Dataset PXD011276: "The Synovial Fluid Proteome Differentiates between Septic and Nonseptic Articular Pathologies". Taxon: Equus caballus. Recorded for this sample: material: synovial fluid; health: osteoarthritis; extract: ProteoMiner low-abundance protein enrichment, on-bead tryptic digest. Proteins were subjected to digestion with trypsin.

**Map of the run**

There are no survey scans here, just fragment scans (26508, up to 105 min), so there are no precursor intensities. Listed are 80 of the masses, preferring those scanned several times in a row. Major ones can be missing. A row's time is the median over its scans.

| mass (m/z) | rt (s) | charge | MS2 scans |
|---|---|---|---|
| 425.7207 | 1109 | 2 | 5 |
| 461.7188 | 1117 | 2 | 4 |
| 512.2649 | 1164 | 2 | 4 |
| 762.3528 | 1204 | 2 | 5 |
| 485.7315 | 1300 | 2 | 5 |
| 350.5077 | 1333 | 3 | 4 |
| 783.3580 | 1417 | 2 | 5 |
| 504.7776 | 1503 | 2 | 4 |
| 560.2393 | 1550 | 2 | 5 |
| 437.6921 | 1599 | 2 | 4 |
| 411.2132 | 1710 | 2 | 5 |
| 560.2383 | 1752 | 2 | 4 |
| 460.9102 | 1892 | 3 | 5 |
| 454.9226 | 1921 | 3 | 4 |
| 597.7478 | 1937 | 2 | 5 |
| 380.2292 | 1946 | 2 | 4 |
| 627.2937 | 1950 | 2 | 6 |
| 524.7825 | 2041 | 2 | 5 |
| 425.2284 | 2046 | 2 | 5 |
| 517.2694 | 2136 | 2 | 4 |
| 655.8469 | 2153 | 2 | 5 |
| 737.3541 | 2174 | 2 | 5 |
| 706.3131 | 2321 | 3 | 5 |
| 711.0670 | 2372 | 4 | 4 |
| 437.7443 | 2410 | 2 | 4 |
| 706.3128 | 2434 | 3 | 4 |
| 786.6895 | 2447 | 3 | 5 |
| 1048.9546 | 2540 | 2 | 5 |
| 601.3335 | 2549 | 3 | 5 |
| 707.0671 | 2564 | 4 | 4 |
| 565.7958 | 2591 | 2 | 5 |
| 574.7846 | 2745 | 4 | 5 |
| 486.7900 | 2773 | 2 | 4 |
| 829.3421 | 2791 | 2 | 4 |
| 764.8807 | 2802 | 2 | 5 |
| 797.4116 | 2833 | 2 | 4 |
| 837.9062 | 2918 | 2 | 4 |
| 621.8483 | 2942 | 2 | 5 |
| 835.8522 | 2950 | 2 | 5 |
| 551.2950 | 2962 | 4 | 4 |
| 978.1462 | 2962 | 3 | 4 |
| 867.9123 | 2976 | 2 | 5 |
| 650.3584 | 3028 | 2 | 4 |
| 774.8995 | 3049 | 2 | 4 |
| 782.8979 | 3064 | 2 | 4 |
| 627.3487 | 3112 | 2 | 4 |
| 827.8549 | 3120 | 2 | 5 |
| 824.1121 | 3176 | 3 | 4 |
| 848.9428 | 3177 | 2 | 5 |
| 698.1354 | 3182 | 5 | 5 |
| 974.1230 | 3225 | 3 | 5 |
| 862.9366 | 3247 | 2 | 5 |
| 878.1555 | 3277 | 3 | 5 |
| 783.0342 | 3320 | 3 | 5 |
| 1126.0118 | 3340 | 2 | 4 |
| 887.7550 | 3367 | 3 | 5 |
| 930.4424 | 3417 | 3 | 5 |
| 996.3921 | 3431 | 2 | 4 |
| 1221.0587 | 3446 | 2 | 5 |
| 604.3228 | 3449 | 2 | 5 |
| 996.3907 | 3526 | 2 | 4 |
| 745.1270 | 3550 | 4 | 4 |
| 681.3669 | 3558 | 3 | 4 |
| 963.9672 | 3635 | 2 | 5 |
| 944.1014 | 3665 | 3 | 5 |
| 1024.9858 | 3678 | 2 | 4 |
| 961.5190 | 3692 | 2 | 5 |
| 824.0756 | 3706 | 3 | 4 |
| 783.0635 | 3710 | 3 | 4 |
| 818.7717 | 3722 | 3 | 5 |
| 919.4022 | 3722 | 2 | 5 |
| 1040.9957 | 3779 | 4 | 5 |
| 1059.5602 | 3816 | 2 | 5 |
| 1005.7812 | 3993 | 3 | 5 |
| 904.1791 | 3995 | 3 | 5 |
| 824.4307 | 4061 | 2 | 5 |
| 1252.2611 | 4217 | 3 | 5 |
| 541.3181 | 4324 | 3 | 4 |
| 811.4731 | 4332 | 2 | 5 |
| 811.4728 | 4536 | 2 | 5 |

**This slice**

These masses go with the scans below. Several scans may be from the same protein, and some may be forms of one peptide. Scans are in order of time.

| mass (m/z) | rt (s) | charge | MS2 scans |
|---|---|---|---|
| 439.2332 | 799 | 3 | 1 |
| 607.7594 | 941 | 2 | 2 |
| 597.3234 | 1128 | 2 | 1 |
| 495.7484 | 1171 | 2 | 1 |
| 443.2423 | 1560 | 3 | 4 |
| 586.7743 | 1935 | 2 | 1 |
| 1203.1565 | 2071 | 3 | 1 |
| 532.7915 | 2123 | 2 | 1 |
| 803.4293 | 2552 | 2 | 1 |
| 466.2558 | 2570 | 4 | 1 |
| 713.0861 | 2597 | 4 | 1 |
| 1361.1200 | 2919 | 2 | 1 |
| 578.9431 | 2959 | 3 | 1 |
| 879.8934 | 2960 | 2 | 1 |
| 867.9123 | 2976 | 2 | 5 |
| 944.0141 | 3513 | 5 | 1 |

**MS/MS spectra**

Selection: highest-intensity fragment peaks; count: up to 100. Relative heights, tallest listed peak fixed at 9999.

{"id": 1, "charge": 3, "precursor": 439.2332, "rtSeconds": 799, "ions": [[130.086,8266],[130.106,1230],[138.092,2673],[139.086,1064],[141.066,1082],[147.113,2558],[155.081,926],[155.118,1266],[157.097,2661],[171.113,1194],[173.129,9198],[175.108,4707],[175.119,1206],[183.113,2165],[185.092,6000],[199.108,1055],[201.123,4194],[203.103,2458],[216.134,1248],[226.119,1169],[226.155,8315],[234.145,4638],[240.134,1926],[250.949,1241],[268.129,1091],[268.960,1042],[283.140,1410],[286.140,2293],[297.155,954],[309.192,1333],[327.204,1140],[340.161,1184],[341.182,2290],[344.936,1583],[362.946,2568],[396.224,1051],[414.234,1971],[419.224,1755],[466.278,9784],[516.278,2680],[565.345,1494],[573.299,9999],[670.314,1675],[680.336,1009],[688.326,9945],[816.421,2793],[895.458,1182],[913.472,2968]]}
Sequence: AVNAHVNRGYSK (confidence 60%)
From: Nipsnap homolog 3B (NIPSNAP3A, A0A9L0T788), if the peptide is right
Ion assignments:
147.113	y1
234.145	y2
199.108	y3++
516.278	y9++
573.299	y10++
171.113	b2
130.086	y1-NH3
216.134	y2-H2O
297.155	y5-NH3++
268.129	b3-NH3

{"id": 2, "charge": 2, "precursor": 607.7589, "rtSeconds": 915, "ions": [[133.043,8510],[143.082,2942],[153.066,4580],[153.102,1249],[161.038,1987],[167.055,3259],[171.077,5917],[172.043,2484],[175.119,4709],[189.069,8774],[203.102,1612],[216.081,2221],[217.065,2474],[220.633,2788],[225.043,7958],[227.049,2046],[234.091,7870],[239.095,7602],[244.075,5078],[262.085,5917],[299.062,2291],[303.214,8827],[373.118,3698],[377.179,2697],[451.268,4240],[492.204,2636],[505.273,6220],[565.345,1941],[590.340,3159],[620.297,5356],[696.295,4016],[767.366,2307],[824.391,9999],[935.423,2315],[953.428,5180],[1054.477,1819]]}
Sequence: C(+57.02)TEGFN(+0.98)SDRK (confidence 99%)
From: Vitronectin (VTN, F6V881)
Ion assignments:
303.214	y2
505.273	y4
620.297	y5
767.366	y6
824.391	y7
953.428	y8
1054.477	y9
262.085	b2
935.423	y8-H2O
244.075	b2-H2O
373.118	b3-H2O
133.043	a1
234.091	a2

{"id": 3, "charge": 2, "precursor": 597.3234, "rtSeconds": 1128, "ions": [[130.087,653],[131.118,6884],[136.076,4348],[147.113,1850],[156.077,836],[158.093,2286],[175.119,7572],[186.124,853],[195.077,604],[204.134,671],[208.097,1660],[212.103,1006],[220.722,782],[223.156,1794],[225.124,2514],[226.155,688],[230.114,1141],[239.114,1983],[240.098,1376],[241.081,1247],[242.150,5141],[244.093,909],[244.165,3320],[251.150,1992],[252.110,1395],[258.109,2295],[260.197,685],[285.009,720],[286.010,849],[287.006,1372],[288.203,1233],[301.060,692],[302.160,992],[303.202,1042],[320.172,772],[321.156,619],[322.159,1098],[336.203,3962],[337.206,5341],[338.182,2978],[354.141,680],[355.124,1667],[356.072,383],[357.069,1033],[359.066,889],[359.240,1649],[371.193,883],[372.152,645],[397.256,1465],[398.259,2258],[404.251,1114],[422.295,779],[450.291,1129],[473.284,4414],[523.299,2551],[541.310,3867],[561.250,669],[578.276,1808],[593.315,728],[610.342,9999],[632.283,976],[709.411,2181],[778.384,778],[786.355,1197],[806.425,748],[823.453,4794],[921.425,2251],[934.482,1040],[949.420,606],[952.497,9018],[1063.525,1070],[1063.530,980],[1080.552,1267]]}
Sequence: IQENVHNAIR (confidence 99%)
From: Inter-alpha-trypsin inhibitor heavy chain H3 (ITIH3, F7AE68)
Ion assignments:
175.119	y1
288.203	y2
359.240	y3
473.284	y4
610.342	y5
709.411	y6
823.453	y7
952.497	y8
1080.552	y9
242.150	b2
371.193	b3
158.093	y1-NH3
593.315	y5-NH3
806.425	y7-NH3
934.482	y8-H2O
1063.530	y9-NH3
225.124	b2-NH3
354.141	internal QEN-H2O
372.152	internal QEN

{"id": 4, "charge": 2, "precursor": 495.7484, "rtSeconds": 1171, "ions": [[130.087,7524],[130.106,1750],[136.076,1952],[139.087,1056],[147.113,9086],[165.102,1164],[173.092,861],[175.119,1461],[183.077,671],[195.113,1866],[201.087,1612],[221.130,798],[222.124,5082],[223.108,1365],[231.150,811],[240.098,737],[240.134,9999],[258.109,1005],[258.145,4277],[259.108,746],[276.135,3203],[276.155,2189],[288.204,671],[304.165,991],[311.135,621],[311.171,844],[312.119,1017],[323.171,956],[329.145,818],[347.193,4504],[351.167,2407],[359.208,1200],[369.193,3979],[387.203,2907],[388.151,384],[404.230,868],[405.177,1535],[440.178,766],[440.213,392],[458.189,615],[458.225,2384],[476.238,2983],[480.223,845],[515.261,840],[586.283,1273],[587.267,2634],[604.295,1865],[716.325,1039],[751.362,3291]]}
Sequence: (-17.03)-QKFQEAEK (confidence 99%)
From: BPI fold containing family A member 2 (BPIFA2, F7DU87)
Ion assignments:
147.113	y1
276.155	y2
347.193	y3
476.238	y4
604.295	y5
751.362	y6
240.134	b2
387.203	b3
515.261	b4
130.087	y1-NH3
258.145	y2-H2O
458.225	y4-H2O
586.283	y5-H2O
587.267	y5-NH3
222.124	b2-H2O
223.108	b2-NH3
369.193	b3-H2O
359.208	a3
173.092	internal EA-CO
183.077	internal EA-H2O
201.087	internal EA
240.098	internal QE-H2O
258.109	internal QE
276.135	internal FQ
311.135	internal QEA-H2O
329.145	internal QEA
404.230	internal KFQ
405.177	internal FQE
458.189	internal QEAE

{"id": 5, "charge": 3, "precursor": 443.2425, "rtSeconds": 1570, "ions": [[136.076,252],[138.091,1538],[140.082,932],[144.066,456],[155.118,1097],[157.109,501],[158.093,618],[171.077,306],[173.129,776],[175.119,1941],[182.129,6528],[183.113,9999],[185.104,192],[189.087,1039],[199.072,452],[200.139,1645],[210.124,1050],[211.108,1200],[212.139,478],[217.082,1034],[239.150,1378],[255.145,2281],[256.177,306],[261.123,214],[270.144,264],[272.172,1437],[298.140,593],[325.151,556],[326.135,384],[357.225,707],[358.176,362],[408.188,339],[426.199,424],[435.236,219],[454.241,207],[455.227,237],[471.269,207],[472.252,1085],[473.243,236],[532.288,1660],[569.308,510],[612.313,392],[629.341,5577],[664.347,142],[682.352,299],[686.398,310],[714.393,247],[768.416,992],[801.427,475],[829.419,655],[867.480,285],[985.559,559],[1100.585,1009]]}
Sequence: QVDTVRPPYPR (confidence 99%)
From: Vitronectin (VTN, F6V881)
Ion assignments:
175.119	y1
272.172	y2
435.236	y3
532.288	y4
629.341	y5
985.559	y8
1100.585	y9
157.109	y1-H2O
158.093	y1-NH3
255.145	y2-NH3
612.313	y5-NH3
768.416	y6-NH3
867.480	y7-NH3
210.124	b2-H2O
211.108	b2-NH3
325.151	b3-H2O
326.135	b3-NH3
426.199	b4-H2O
682.352	b6-NH3
200.139	a2
189.087	internal DT-CO
199.072	internal DT-H2O
217.082	internal DT
256.177	internal VR
261.123	internal PY
357.225	internal TVR
358.176	internal PPY
455.227	internal PPYP
472.252	internal DTVR
136.076	immonium Y

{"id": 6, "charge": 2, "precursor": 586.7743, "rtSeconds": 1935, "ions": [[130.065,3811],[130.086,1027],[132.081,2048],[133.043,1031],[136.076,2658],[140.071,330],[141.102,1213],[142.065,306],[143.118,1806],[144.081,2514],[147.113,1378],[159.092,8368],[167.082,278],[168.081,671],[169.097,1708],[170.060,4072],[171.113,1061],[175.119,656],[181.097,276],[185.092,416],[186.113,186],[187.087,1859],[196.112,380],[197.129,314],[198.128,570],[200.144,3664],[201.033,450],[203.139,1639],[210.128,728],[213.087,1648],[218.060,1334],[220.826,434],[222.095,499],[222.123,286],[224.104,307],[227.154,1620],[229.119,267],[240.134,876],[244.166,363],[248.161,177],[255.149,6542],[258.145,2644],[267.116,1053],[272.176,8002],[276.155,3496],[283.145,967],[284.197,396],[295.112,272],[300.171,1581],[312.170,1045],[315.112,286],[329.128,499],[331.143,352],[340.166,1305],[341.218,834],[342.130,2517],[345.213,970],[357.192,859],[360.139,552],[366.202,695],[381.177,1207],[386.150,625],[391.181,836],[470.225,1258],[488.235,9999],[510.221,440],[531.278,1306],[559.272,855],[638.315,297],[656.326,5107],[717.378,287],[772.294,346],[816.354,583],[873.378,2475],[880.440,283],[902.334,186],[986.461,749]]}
Sequence: WLGC(+57.02)PAPDEK (confidence 99%)
From: Vitronectin (VTN, F6V881)
Ion assignments:
147.113	y1
276.155	y2
391.181	y3
488.235	y4
559.272	y5
656.326	y6
816.354	y7
873.378	y8
986.461	y9
300.171	b2
357.192	b3
130.086	y1-NH3
258.145	y2-H2O
470.225	y4-H2O
638.315	y6-H2O
272.176	a2
141.102	internal PA-CO
143.118	internal LG-CO
169.097	internal PA
171.113	internal LG
185.092	internal PD-CO
213.087	internal PD
218.060	internal GC(+57.02)
315.112	internal GC(+57.02)P
329.128	internal C(+57.02)PA
331.143	internal LGC(+57.02)
342.130	internal PDE
381.177	internal PAPD
386.150	internal GC(+57.02)PA
510.221	internal PAPDE
133.043	immonium C(cam)
159.092	immonium W

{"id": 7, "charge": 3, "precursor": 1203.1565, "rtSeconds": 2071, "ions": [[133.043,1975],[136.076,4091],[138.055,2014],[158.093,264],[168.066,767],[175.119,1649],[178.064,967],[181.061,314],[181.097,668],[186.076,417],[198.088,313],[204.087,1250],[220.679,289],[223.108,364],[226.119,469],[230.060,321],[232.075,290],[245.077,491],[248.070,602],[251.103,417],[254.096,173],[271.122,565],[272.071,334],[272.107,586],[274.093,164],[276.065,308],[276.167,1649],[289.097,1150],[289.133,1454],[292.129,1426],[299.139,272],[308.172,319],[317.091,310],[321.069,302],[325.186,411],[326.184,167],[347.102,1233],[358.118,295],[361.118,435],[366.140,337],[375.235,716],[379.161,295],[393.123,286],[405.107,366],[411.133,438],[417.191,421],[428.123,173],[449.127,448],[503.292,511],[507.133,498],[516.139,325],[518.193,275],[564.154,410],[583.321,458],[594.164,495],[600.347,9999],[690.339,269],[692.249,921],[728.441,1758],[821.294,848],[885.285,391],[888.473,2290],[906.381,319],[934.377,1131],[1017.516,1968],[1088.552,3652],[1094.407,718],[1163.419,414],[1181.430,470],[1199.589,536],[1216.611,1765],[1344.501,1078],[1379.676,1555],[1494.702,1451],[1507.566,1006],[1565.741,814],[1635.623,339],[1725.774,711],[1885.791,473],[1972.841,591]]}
Sequence: KC(+57.02)QC(+57.02)DELC(+57.02)SYYQSC(+57.02)C(+57.02)ADYQAEC(+57.02)KPQVTR (confidence 99%)
From: Vitronectin (VTN, F6V881)
Ion assignments:
175.119	y1
276.167	y2
375.235	y3
503.292	y4
600.347	y5
728.441	y6
888.473	y7
1017.516	y8
1088.552	y9
1216.611	y10
1379.676	y11
690.339	y11++
1494.702	y12
1565.741	y13
1725.774	y14
1885.791	y15
1972.841	y16
289.133	b2
417.191	b3
692.249	b5
821.294	b6
934.377	b7
1094.407	b8
1181.430	b9
1344.501	b10
1507.566	b11
1635.623	b12
158.093	y1-NH3
583.321	y5-NH3
1199.589	y10-NH3
271.122	b2-H2O
272.107	b2-NH3
1163.419	b9-H2O
906.381	a7
223.108	internal SY-CO
226.119	internal PQ
230.060	internal C(+57.02)S-H2O
232.075	internal C(+57.02)A
245.077	internal DE
248.070	internal C(+57.02)S
251.103	internal SY
276.065	internal C(+57.02)D
289.097	internal C(+57.02)Q
292.129	internal YQ
321.069	internal C(+57.02)C(+57.02)
325.186	internal PQV
347.102	internal C(+57.02)AD
361.118	internal AEC(+57.02)
379.161	internal YQS
393.123	internal C(+57.02)SY-H2O
405.107	internal C(+57.02)DE
411.133	internal C(+57.02)SY
449.127	internal C(+57.02)QC(+57.02)
507.133	internal C(+57.02)C(+57.02)AD
518.193	internal C(+57.02)DEL
564.154	internal C(+57.02)QC(+57.02)D
133.043	immonium C(cam)
136.076	immonium Y

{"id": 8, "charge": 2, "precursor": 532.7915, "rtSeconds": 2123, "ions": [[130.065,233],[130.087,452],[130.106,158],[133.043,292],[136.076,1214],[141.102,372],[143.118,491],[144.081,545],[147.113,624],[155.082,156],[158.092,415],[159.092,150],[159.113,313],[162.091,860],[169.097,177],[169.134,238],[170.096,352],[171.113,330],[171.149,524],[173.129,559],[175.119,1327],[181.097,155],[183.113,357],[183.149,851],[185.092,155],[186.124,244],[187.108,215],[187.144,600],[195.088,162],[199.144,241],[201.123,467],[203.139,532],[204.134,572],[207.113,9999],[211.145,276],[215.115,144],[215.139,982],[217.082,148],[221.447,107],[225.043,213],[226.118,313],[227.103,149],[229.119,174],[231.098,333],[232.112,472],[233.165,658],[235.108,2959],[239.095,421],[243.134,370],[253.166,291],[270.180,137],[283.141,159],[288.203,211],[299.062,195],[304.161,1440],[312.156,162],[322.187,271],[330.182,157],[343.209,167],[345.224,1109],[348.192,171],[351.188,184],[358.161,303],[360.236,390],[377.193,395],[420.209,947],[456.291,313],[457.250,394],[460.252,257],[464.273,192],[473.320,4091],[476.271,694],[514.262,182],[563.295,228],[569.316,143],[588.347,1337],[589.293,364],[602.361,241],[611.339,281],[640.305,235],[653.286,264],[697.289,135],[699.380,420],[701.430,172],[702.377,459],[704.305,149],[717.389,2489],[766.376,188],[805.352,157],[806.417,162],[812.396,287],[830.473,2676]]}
Sequence: SFLEDLRGK (confidence 99%)
From: BPI fold containing family A member 2 (BPIFA2, F7DU87)
Ion assignments:
147.113	y1
204.134	y2
360.236	y3
473.320	y4
588.347	y5
717.389	y6
830.473	y7
235.108	b2
348.192	b3
130.087	y1-NH3
186.124	y2-H2O
187.108	y2-NH3
343.209	y3-NH3
456.291	y4-NH3
699.380	y6-H2O
330.182	b3-H2O
207.113	a2
201.123	internal DL-CO
215.139	internal LE-CO
229.119	internal DL
243.134	internal LE
358.161	internal LED
514.262	internal EDLR

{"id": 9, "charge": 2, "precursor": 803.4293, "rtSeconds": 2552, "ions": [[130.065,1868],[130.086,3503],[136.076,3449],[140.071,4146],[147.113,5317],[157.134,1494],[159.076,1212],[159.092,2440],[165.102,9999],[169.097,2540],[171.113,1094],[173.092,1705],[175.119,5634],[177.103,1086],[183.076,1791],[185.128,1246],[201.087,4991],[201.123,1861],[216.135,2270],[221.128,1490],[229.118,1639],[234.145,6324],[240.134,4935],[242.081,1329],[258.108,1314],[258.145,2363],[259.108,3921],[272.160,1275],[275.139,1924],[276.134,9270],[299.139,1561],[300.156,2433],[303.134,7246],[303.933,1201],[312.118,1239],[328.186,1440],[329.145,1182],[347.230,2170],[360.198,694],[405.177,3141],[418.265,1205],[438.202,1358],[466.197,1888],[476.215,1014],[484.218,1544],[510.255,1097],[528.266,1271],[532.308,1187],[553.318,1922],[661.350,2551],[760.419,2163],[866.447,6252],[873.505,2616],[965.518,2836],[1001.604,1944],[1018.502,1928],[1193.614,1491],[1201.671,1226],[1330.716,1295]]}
Sequence: FQEAEKLVENALSK (confidence 99%)
From: BPI fold containing family A member 2 (BPIFA2, F7DU87)
Ion assignments:
147.113	y1
234.145	y2
347.230	y3
418.265	y4
532.308	y5
661.350	y6
760.419	y7
873.505	y8
1001.604	y9
1201.671	y11
1330.716	y12
276.134	b2
405.177	b3
476.215	b4
130.086	y1-NH3
216.135	y2-H2O
259.108	b2-NH3
272.160	internal ALS
329.145	internal QEA

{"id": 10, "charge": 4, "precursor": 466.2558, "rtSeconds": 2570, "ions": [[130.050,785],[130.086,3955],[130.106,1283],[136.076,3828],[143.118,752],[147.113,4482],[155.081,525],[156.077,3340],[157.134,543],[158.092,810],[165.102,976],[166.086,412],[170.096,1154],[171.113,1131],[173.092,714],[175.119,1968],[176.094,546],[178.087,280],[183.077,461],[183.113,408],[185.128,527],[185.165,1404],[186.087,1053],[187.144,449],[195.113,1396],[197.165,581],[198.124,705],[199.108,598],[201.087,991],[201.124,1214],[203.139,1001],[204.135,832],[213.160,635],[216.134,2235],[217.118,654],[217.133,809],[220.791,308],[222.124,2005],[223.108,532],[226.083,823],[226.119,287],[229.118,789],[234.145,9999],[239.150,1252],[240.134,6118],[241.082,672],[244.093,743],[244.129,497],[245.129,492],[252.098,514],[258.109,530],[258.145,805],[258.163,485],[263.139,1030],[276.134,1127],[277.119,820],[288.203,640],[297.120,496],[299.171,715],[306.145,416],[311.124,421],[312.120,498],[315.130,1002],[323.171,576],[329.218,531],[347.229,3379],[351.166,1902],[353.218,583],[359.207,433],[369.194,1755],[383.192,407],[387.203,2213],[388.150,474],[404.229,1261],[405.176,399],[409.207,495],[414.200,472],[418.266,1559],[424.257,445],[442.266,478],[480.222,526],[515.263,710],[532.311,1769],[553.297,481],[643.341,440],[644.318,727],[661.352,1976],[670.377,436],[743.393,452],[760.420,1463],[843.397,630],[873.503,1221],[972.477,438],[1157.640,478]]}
Relative to scan 9, the neutral mass is about 256.15 Da heavier. Shared peaks include scan 9's y1, y2, y3, y4, y5, y6, y7 and y8.
Sequence: QKFQEAEKLVENALSK (confidence 99%)
From: BPI fold containing family A member 2 (BPIFA2, F7DU87)
Ion assignments:
147.113	y1
234.145	y2
347.229	y3
418.266	y4
532.311	y5
661.352	y6
760.420	y7
873.503	y8
404.229	b3
130.086	y1-NH3
216.134	y2-H2O
217.118	y2-NH3
329.218	y3-H2O
201.124	y4-NH3++
258.145	y5-NH3++
643.341	y6-H2O
743.393	y7-NH3
239.150	b2-H2O
240.134	b2-NH3
387.203	b3-NH3
515.263	b4-NH3
843.397	b7-H2O
972.477	b8-NH3
157.134	internal AL-CO
158.092	internal NA-CO
173.092	internal EA-CO
183.077	internal EA-H2O
185.128	internal AL
185.165	internal LV-CO
186.087	internal NA
201.087	internal EA
213.160	internal LV
226.083	internal EN-H2O
229.118	internal VE
244.093	internal EN
258.109	internal QE
276.134	internal FQ
297.120	internal ENA-H2O
299.171	internal NAL
315.130	internal ENA
405.176	internal FQE
414.200	internal VENA
442.266	internal AEKL

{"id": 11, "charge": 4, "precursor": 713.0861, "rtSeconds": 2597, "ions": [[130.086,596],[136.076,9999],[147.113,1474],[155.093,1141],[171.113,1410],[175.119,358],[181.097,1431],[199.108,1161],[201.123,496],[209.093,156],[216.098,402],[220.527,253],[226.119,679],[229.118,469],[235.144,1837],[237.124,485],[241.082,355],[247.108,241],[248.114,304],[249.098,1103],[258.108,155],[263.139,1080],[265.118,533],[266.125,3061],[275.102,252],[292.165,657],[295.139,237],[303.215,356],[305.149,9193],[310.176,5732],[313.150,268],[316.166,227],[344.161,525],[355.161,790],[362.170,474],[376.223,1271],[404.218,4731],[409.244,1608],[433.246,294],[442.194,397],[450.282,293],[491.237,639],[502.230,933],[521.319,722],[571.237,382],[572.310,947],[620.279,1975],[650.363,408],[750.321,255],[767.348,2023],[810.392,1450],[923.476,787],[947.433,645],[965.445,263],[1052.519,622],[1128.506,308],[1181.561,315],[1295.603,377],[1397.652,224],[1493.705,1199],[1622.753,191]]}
Sequence: HQPQEFPTYVEPTNEEIC(+57.02)EAFRK (confidence 99%)
From: Vitamin D-binding protein (GC, F6T0P6)
Ion assignments:
147.113	y1
303.215	y2
450.282	y3
521.319	y4
650.363	y5
810.392	y6
923.476	y7
1052.519	y8
1181.561	y9
1295.603	y10
1493.705	y12
1622.753	y13
266.125	b2
491.237	b4
620.279	b5
767.348	b6
965.445	b8
1128.506	b9
130.086	y1-NH3
248.114	b2-H2O
249.098	b2-NH3
750.321	b6-NH3
947.433	b8-H2O
171.113	internal PT-CO
181.097	internal PT-H2O
199.108	internal PT
201.123	internal VE-CO
216.098	internal TN
226.119	internal QP
229.118	internal VE
235.144	internal YV-CO
237.124	internal TY-CO
247.108	internal TY-H2O
258.108	internal QE
263.139	internal YV
265.118	internal TY
295.139	internal PTN-H2O
313.150	internal PTN
344.161	internal PTY-H2O
355.161	internal PQE
362.170	internal PTY
442.194	internal EPTN
502.230	internal PQEF
571.237	internal PTNEE
136.076	immonium Y

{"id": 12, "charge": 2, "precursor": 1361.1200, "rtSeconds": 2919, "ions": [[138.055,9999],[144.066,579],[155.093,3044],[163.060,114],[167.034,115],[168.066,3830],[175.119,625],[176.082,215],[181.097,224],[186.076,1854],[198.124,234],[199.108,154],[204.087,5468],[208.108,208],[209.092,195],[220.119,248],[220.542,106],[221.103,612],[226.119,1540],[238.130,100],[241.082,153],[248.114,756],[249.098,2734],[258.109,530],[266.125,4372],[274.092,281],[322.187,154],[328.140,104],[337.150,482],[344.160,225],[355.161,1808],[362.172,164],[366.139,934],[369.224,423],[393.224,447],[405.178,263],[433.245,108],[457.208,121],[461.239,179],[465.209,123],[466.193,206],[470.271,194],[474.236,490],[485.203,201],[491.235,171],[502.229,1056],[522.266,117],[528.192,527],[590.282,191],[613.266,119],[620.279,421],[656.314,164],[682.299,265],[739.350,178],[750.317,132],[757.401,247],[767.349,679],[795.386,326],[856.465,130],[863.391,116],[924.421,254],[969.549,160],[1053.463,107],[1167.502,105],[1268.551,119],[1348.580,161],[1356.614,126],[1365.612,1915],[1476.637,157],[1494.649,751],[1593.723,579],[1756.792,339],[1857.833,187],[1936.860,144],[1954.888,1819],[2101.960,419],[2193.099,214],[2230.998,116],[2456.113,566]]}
Relative to scan 11, this peptide measures about 128.09 Da lighter. Shared peaks include that scan's b2, b4, b5 and b6. Moved by the same mass: scan 11's y2 to 175.119 (y1 here), y3 to 322.187 (y2 here), y4 to 393.224 (y3 here), y5 to 522.266 (y4 here), y6 to 682.299 (y5 here).
Sequence: HQPQEFPTYVEPTNEEIC(+57.02)EAFR (confidence 99%)
From: Vitamin D-binding protein (GC, F6T0P6)
Ion assignments:
175.119	y1
322.187	y2
393.224	y3
522.266	y4
682.299	y5
795.386	y6
924.421	y7
1053.463	y8
1167.502	y9
1268.551	y10
1365.612	y11
1494.649	y12
1593.723	y13
1756.792	y14
1857.833	y15
1954.888	y16
2101.960	y17
2230.998	y18
2456.113	y20
266.125	b2
491.235	b4
620.279	b5
767.349	b6
1356.614	b11
1348.580	y11-NH3
1476.637	y12-H2O
1936.860	y16-H2O
248.114	b2-H2O
249.098	b2-NH3
750.317	b6-NH3
238.130	a2
739.350	a6
337.150	internal PQE-H2O
344.160	internal PTY-H2O
355.161	internal PQE
362.172	internal PTY
405.178	internal QEF
461.239	internal PTYV
502.229	internal PQEF
590.282	internal PTYVE

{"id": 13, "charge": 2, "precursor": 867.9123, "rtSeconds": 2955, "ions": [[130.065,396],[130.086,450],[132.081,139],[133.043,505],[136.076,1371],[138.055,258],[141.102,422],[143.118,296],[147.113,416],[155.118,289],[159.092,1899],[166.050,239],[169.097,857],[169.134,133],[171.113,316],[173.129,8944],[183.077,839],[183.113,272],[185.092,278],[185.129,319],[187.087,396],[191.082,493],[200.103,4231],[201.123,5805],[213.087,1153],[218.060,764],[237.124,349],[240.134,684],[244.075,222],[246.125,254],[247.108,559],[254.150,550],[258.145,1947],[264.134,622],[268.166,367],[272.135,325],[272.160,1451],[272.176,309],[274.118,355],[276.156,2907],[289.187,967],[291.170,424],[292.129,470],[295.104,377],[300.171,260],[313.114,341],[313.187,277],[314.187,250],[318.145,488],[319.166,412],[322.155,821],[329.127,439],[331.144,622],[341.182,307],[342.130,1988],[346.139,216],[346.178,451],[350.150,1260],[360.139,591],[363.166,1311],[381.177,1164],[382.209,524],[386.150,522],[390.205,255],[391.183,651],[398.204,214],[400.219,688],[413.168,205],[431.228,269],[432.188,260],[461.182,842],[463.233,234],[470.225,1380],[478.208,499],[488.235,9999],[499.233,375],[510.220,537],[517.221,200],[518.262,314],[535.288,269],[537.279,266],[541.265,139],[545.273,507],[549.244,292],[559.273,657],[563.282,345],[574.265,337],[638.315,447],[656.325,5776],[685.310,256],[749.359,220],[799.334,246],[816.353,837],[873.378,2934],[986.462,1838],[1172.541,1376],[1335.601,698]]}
Compared with scan 6, the neutral mass is about 562.28 Da heavier. Shared peaks include that scan's y2, y3, y4, y5, y6, y7, y8 and y9.
Sequence: SIAQYWLGC(+57.02)PAPDEK (confidence 99%)
From: Vitronectin (VTN, F6V881)
Ion assignments:
147.113	y1
276.156	y2
391.183	y3
488.235	y4
559.273	y5
656.325	y6
816.353	y7
873.378	y8
986.462	y9
1172.541	y10
1335.601	y11
201.123	b2
272.160	b3
400.219	b4
563.282	b5
749.359	b6
130.086	y1-NH3
258.145	y2-H2O
470.225	y4-H2O
541.265	y5-H2O
638.315	y6-H2O
799.334	y7-NH3
183.113	b2-H2O
254.150	b3-H2O
382.209	b4-H2O
545.273	b5-H2O
173.129	a2
535.288	a5
141.102	internal PA-CO
143.118	internal LG-CO
169.097	internal PA
171.113	internal LG
185.092	internal PD-CO
185.129	internal IA
200.103	internal AQ
213.087	internal PD
218.060	internal GC(+57.02)
264.134	internal QY-CO
272.176	internal WL-CO
292.129	internal QY
300.171	internal WL
313.187	internal IAQ
322.155	internal YW-CO
329.127	internal C(+57.02)PA
331.144	internal LGC(+57.02)
342.130	internal PDE
350.150	internal YW
363.166	internal AQY
381.177	internal PAPD
386.150	internal GC(+57.02)PA
413.168	internal APDE
463.233	internal YWL
478.208	internal QYW
510.220	internal PAPDE
517.221	internal WLGC(+57.02)
549.244	internal AQYW
133.043	immonium C(cam)
136.076	immonium Y
159.092	immonium W

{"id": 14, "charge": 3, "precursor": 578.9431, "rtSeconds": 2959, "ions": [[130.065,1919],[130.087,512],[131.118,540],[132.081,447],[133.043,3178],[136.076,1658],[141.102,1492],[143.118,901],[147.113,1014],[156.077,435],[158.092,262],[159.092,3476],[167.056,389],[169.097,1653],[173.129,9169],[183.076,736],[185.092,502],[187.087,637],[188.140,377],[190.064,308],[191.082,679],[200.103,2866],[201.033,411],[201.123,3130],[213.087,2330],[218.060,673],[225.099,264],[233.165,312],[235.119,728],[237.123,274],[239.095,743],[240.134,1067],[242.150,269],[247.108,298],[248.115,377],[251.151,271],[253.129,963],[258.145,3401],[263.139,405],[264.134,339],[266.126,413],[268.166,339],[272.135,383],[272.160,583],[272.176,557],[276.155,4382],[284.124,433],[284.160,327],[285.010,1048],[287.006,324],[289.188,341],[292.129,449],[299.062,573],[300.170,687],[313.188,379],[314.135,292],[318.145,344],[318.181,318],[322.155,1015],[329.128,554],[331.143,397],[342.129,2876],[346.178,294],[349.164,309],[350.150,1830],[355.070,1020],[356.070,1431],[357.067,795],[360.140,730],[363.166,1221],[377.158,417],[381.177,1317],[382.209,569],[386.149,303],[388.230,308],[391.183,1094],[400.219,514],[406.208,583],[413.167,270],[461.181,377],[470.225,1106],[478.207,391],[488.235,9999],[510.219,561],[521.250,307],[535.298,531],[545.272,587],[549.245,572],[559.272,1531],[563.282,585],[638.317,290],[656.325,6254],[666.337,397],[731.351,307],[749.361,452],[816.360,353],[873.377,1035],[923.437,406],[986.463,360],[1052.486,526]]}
Same neutral mass as scan 13, in a different charge state and at about the same time. Shared peaks include scan 13's y2, y3, y4, y5, y6, y7, y8 and y9.
Sequence: SIAQYWLGC(+57.02)PAPDEK (confidence 99%)
From: Vitronectin (VTN, F6V881)
Ion assignments:
147.113	y1
276.155	y2
391.183	y3
488.235	y4
559.272	y5
656.325	y6
816.360	y7
873.377	y8
986.463	y9
201.123	b2
272.160	b3
400.219	b4
563.282	b5
749.361	b6
130.087	y1-NH3
258.145	y2-H2O
187.087	y3-H2O++
470.225	y4-H2O
638.317	y6-H2O
382.209	b4-H2O
545.272	b5-H2O
731.351	b6-H2O
173.129	a2
141.102	internal PA-CO
169.097	internal PA
185.092	internal PD-CO
190.064	internal GC(+57.02)-CO
200.103	internal AQ
213.087	internal PD
218.060	internal GC(+57.02)
264.134	internal QY-CO
272.176	internal WL-CO
284.124	internal APD
292.129	internal QY
300.170	internal WL
313.188	internal IAQ
322.155	internal YW-CO
329.128	internal C(+57.02)PA
331.143	internal LGC(+57.02)
342.129	internal PDE
350.150	internal YW
363.166	internal AQY
381.177	internal PAPD
386.149	internal GC(+57.02)PA
413.167	internal APDE
478.207	internal QYW
510.219	internal PAPDE
549.245	internal AQYW
133.043	immonium C(cam)
136.076	immonium Y
159.092	immonium W

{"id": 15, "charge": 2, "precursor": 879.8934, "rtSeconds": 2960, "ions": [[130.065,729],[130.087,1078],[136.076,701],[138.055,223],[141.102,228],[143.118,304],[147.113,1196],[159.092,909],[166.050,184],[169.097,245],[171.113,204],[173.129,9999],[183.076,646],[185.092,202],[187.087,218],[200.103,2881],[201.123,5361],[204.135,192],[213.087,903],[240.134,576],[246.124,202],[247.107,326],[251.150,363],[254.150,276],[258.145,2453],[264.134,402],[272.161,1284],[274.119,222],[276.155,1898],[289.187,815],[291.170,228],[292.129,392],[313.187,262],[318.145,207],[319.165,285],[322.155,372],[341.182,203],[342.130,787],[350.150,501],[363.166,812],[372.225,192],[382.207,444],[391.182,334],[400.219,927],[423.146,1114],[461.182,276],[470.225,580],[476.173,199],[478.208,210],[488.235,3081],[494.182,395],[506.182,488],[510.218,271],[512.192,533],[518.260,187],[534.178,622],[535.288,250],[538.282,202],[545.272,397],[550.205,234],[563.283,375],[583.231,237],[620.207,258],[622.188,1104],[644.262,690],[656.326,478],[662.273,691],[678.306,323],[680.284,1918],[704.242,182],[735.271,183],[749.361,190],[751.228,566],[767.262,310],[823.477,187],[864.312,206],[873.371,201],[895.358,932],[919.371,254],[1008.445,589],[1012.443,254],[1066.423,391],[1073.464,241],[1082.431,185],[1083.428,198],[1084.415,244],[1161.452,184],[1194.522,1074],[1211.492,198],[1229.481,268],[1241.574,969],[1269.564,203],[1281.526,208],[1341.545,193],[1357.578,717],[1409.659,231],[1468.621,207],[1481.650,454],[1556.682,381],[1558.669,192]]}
Sequence: no peptide assigned

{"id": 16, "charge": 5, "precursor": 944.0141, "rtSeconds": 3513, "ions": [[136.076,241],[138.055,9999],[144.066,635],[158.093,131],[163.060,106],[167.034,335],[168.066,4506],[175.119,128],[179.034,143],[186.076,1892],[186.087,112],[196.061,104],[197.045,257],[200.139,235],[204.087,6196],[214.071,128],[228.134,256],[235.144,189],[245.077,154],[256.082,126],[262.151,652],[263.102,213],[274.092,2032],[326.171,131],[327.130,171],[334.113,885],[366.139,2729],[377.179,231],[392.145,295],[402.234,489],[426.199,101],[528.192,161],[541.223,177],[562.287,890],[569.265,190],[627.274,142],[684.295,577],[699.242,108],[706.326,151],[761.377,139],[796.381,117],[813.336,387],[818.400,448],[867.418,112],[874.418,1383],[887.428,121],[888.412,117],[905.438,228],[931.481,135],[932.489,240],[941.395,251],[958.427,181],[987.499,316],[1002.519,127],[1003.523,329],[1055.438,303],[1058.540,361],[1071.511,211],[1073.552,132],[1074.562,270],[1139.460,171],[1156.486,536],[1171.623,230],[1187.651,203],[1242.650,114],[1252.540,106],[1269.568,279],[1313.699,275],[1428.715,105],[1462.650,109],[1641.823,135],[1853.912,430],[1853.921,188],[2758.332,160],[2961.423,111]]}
Sequence: NISEGFSGIPDNVDAALALPAHSYSGR plus an N-glycan near 1956 Da; its composition is open, taking the precursor as the M+2 isotope peak (confidence 90%)
From: Vitronectin (VTN, F6V881)
Ion assignments:
175.119	y1
569.265	y5
706.326	y6
874.418	y8
987.499	y9
1058.540	y10
1171.623	y11
1242.650	y12
1313.699	y13
1428.715	y14
1641.823	y16
1853.912	y18
228.134	b2
905.438	b9
158.093	y1-NH3
426.199	b4-H2O
887.428	b9-H2O
888.412	b9-NH3
200.139	a2
138.055	HexNAc fragment
144.066	HexNAc fragment
168.066	HexNAc-2H2O
186.076	HexNAc-H2O
204.087	HexNAc
366.139	HexHexNAc
528.192	Hex2HexNAc
2758.332	Y0
2961.423	Y1
326.171	internal IPD
327.130	internal PDN
541.223	internal PDNVD
136.076	immonium Y

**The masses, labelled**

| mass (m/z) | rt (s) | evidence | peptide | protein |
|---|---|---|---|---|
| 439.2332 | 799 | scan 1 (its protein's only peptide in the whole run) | AVNAHVNRGYSK (uncertain) | NIPSNAP3A, if the peptide is right (rests on one peptide) |
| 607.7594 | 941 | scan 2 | C(+57.02)TEGFN(+0.98)SDRK | VTN |
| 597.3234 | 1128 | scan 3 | IQENVHNAIR | ITIH3 |
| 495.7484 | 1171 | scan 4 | (-17.03)-QKFQEAEK | BPIFA2 |
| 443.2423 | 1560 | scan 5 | QVDTVRPPYPR | VTN |
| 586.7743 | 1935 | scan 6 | WLGC(+57.02)PAPDEK | VTN |
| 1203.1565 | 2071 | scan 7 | KC(+57.02)QC(+57.02)DELC(+57.02)SYYQSC(+57.02)C(+57.02)ADYQAEC(+57.02)KPQVTR | VTN |
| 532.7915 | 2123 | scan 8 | SFLEDLRGK | BPIFA2 |
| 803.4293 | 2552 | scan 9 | FQEAEKLVENALSK | BPIFA2 |
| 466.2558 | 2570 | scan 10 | QKFQEAEKLVENALSK | BPIFA2 |
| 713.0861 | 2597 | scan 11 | HQPQEFPTYVEPTNEEIC(+57.02)EAFRK | Vitamin D-binding protein (F6T0P6) |
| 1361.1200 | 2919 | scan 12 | HQPQEFPTYVEPTNEEIC(+57.02)EAFR | Vitamin D-binding protein (F6T0P6) |
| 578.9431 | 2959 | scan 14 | SIAQYWLGC(+57.02)PAPDEK | VTN |
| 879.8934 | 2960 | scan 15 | no label | - |
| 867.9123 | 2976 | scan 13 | SIAQYWLGC(+57.02)PAPDEK | VTN |
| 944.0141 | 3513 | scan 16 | NISEGFSGIPDNVDAALALPAHSYSGR carrying about 1956 Da of N-glycan of unsettled composition, taking the precursor as the M+2 isotope peak | VTN |

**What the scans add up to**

- Scans 2, 5, 6, 7, 13, 14 and 16: 6 peptides of Vitronectin (VTN, F6V881). These scans cover residues 28-64, 246-272 and 460-485 of its 485 residues.
- Scans 4, 8, 9 and 10: 4 peptides of BPI fold containing family A member 2 (BPIFA2, F7DU87). These scans cover residues 20-28 and 76-91 of its 249 residues.
- Scans 11 and 12: 2 peptides of Vitamin D-binding protein (GC, F6T0P6). These scans cover residues 142-164 of its 488 residues.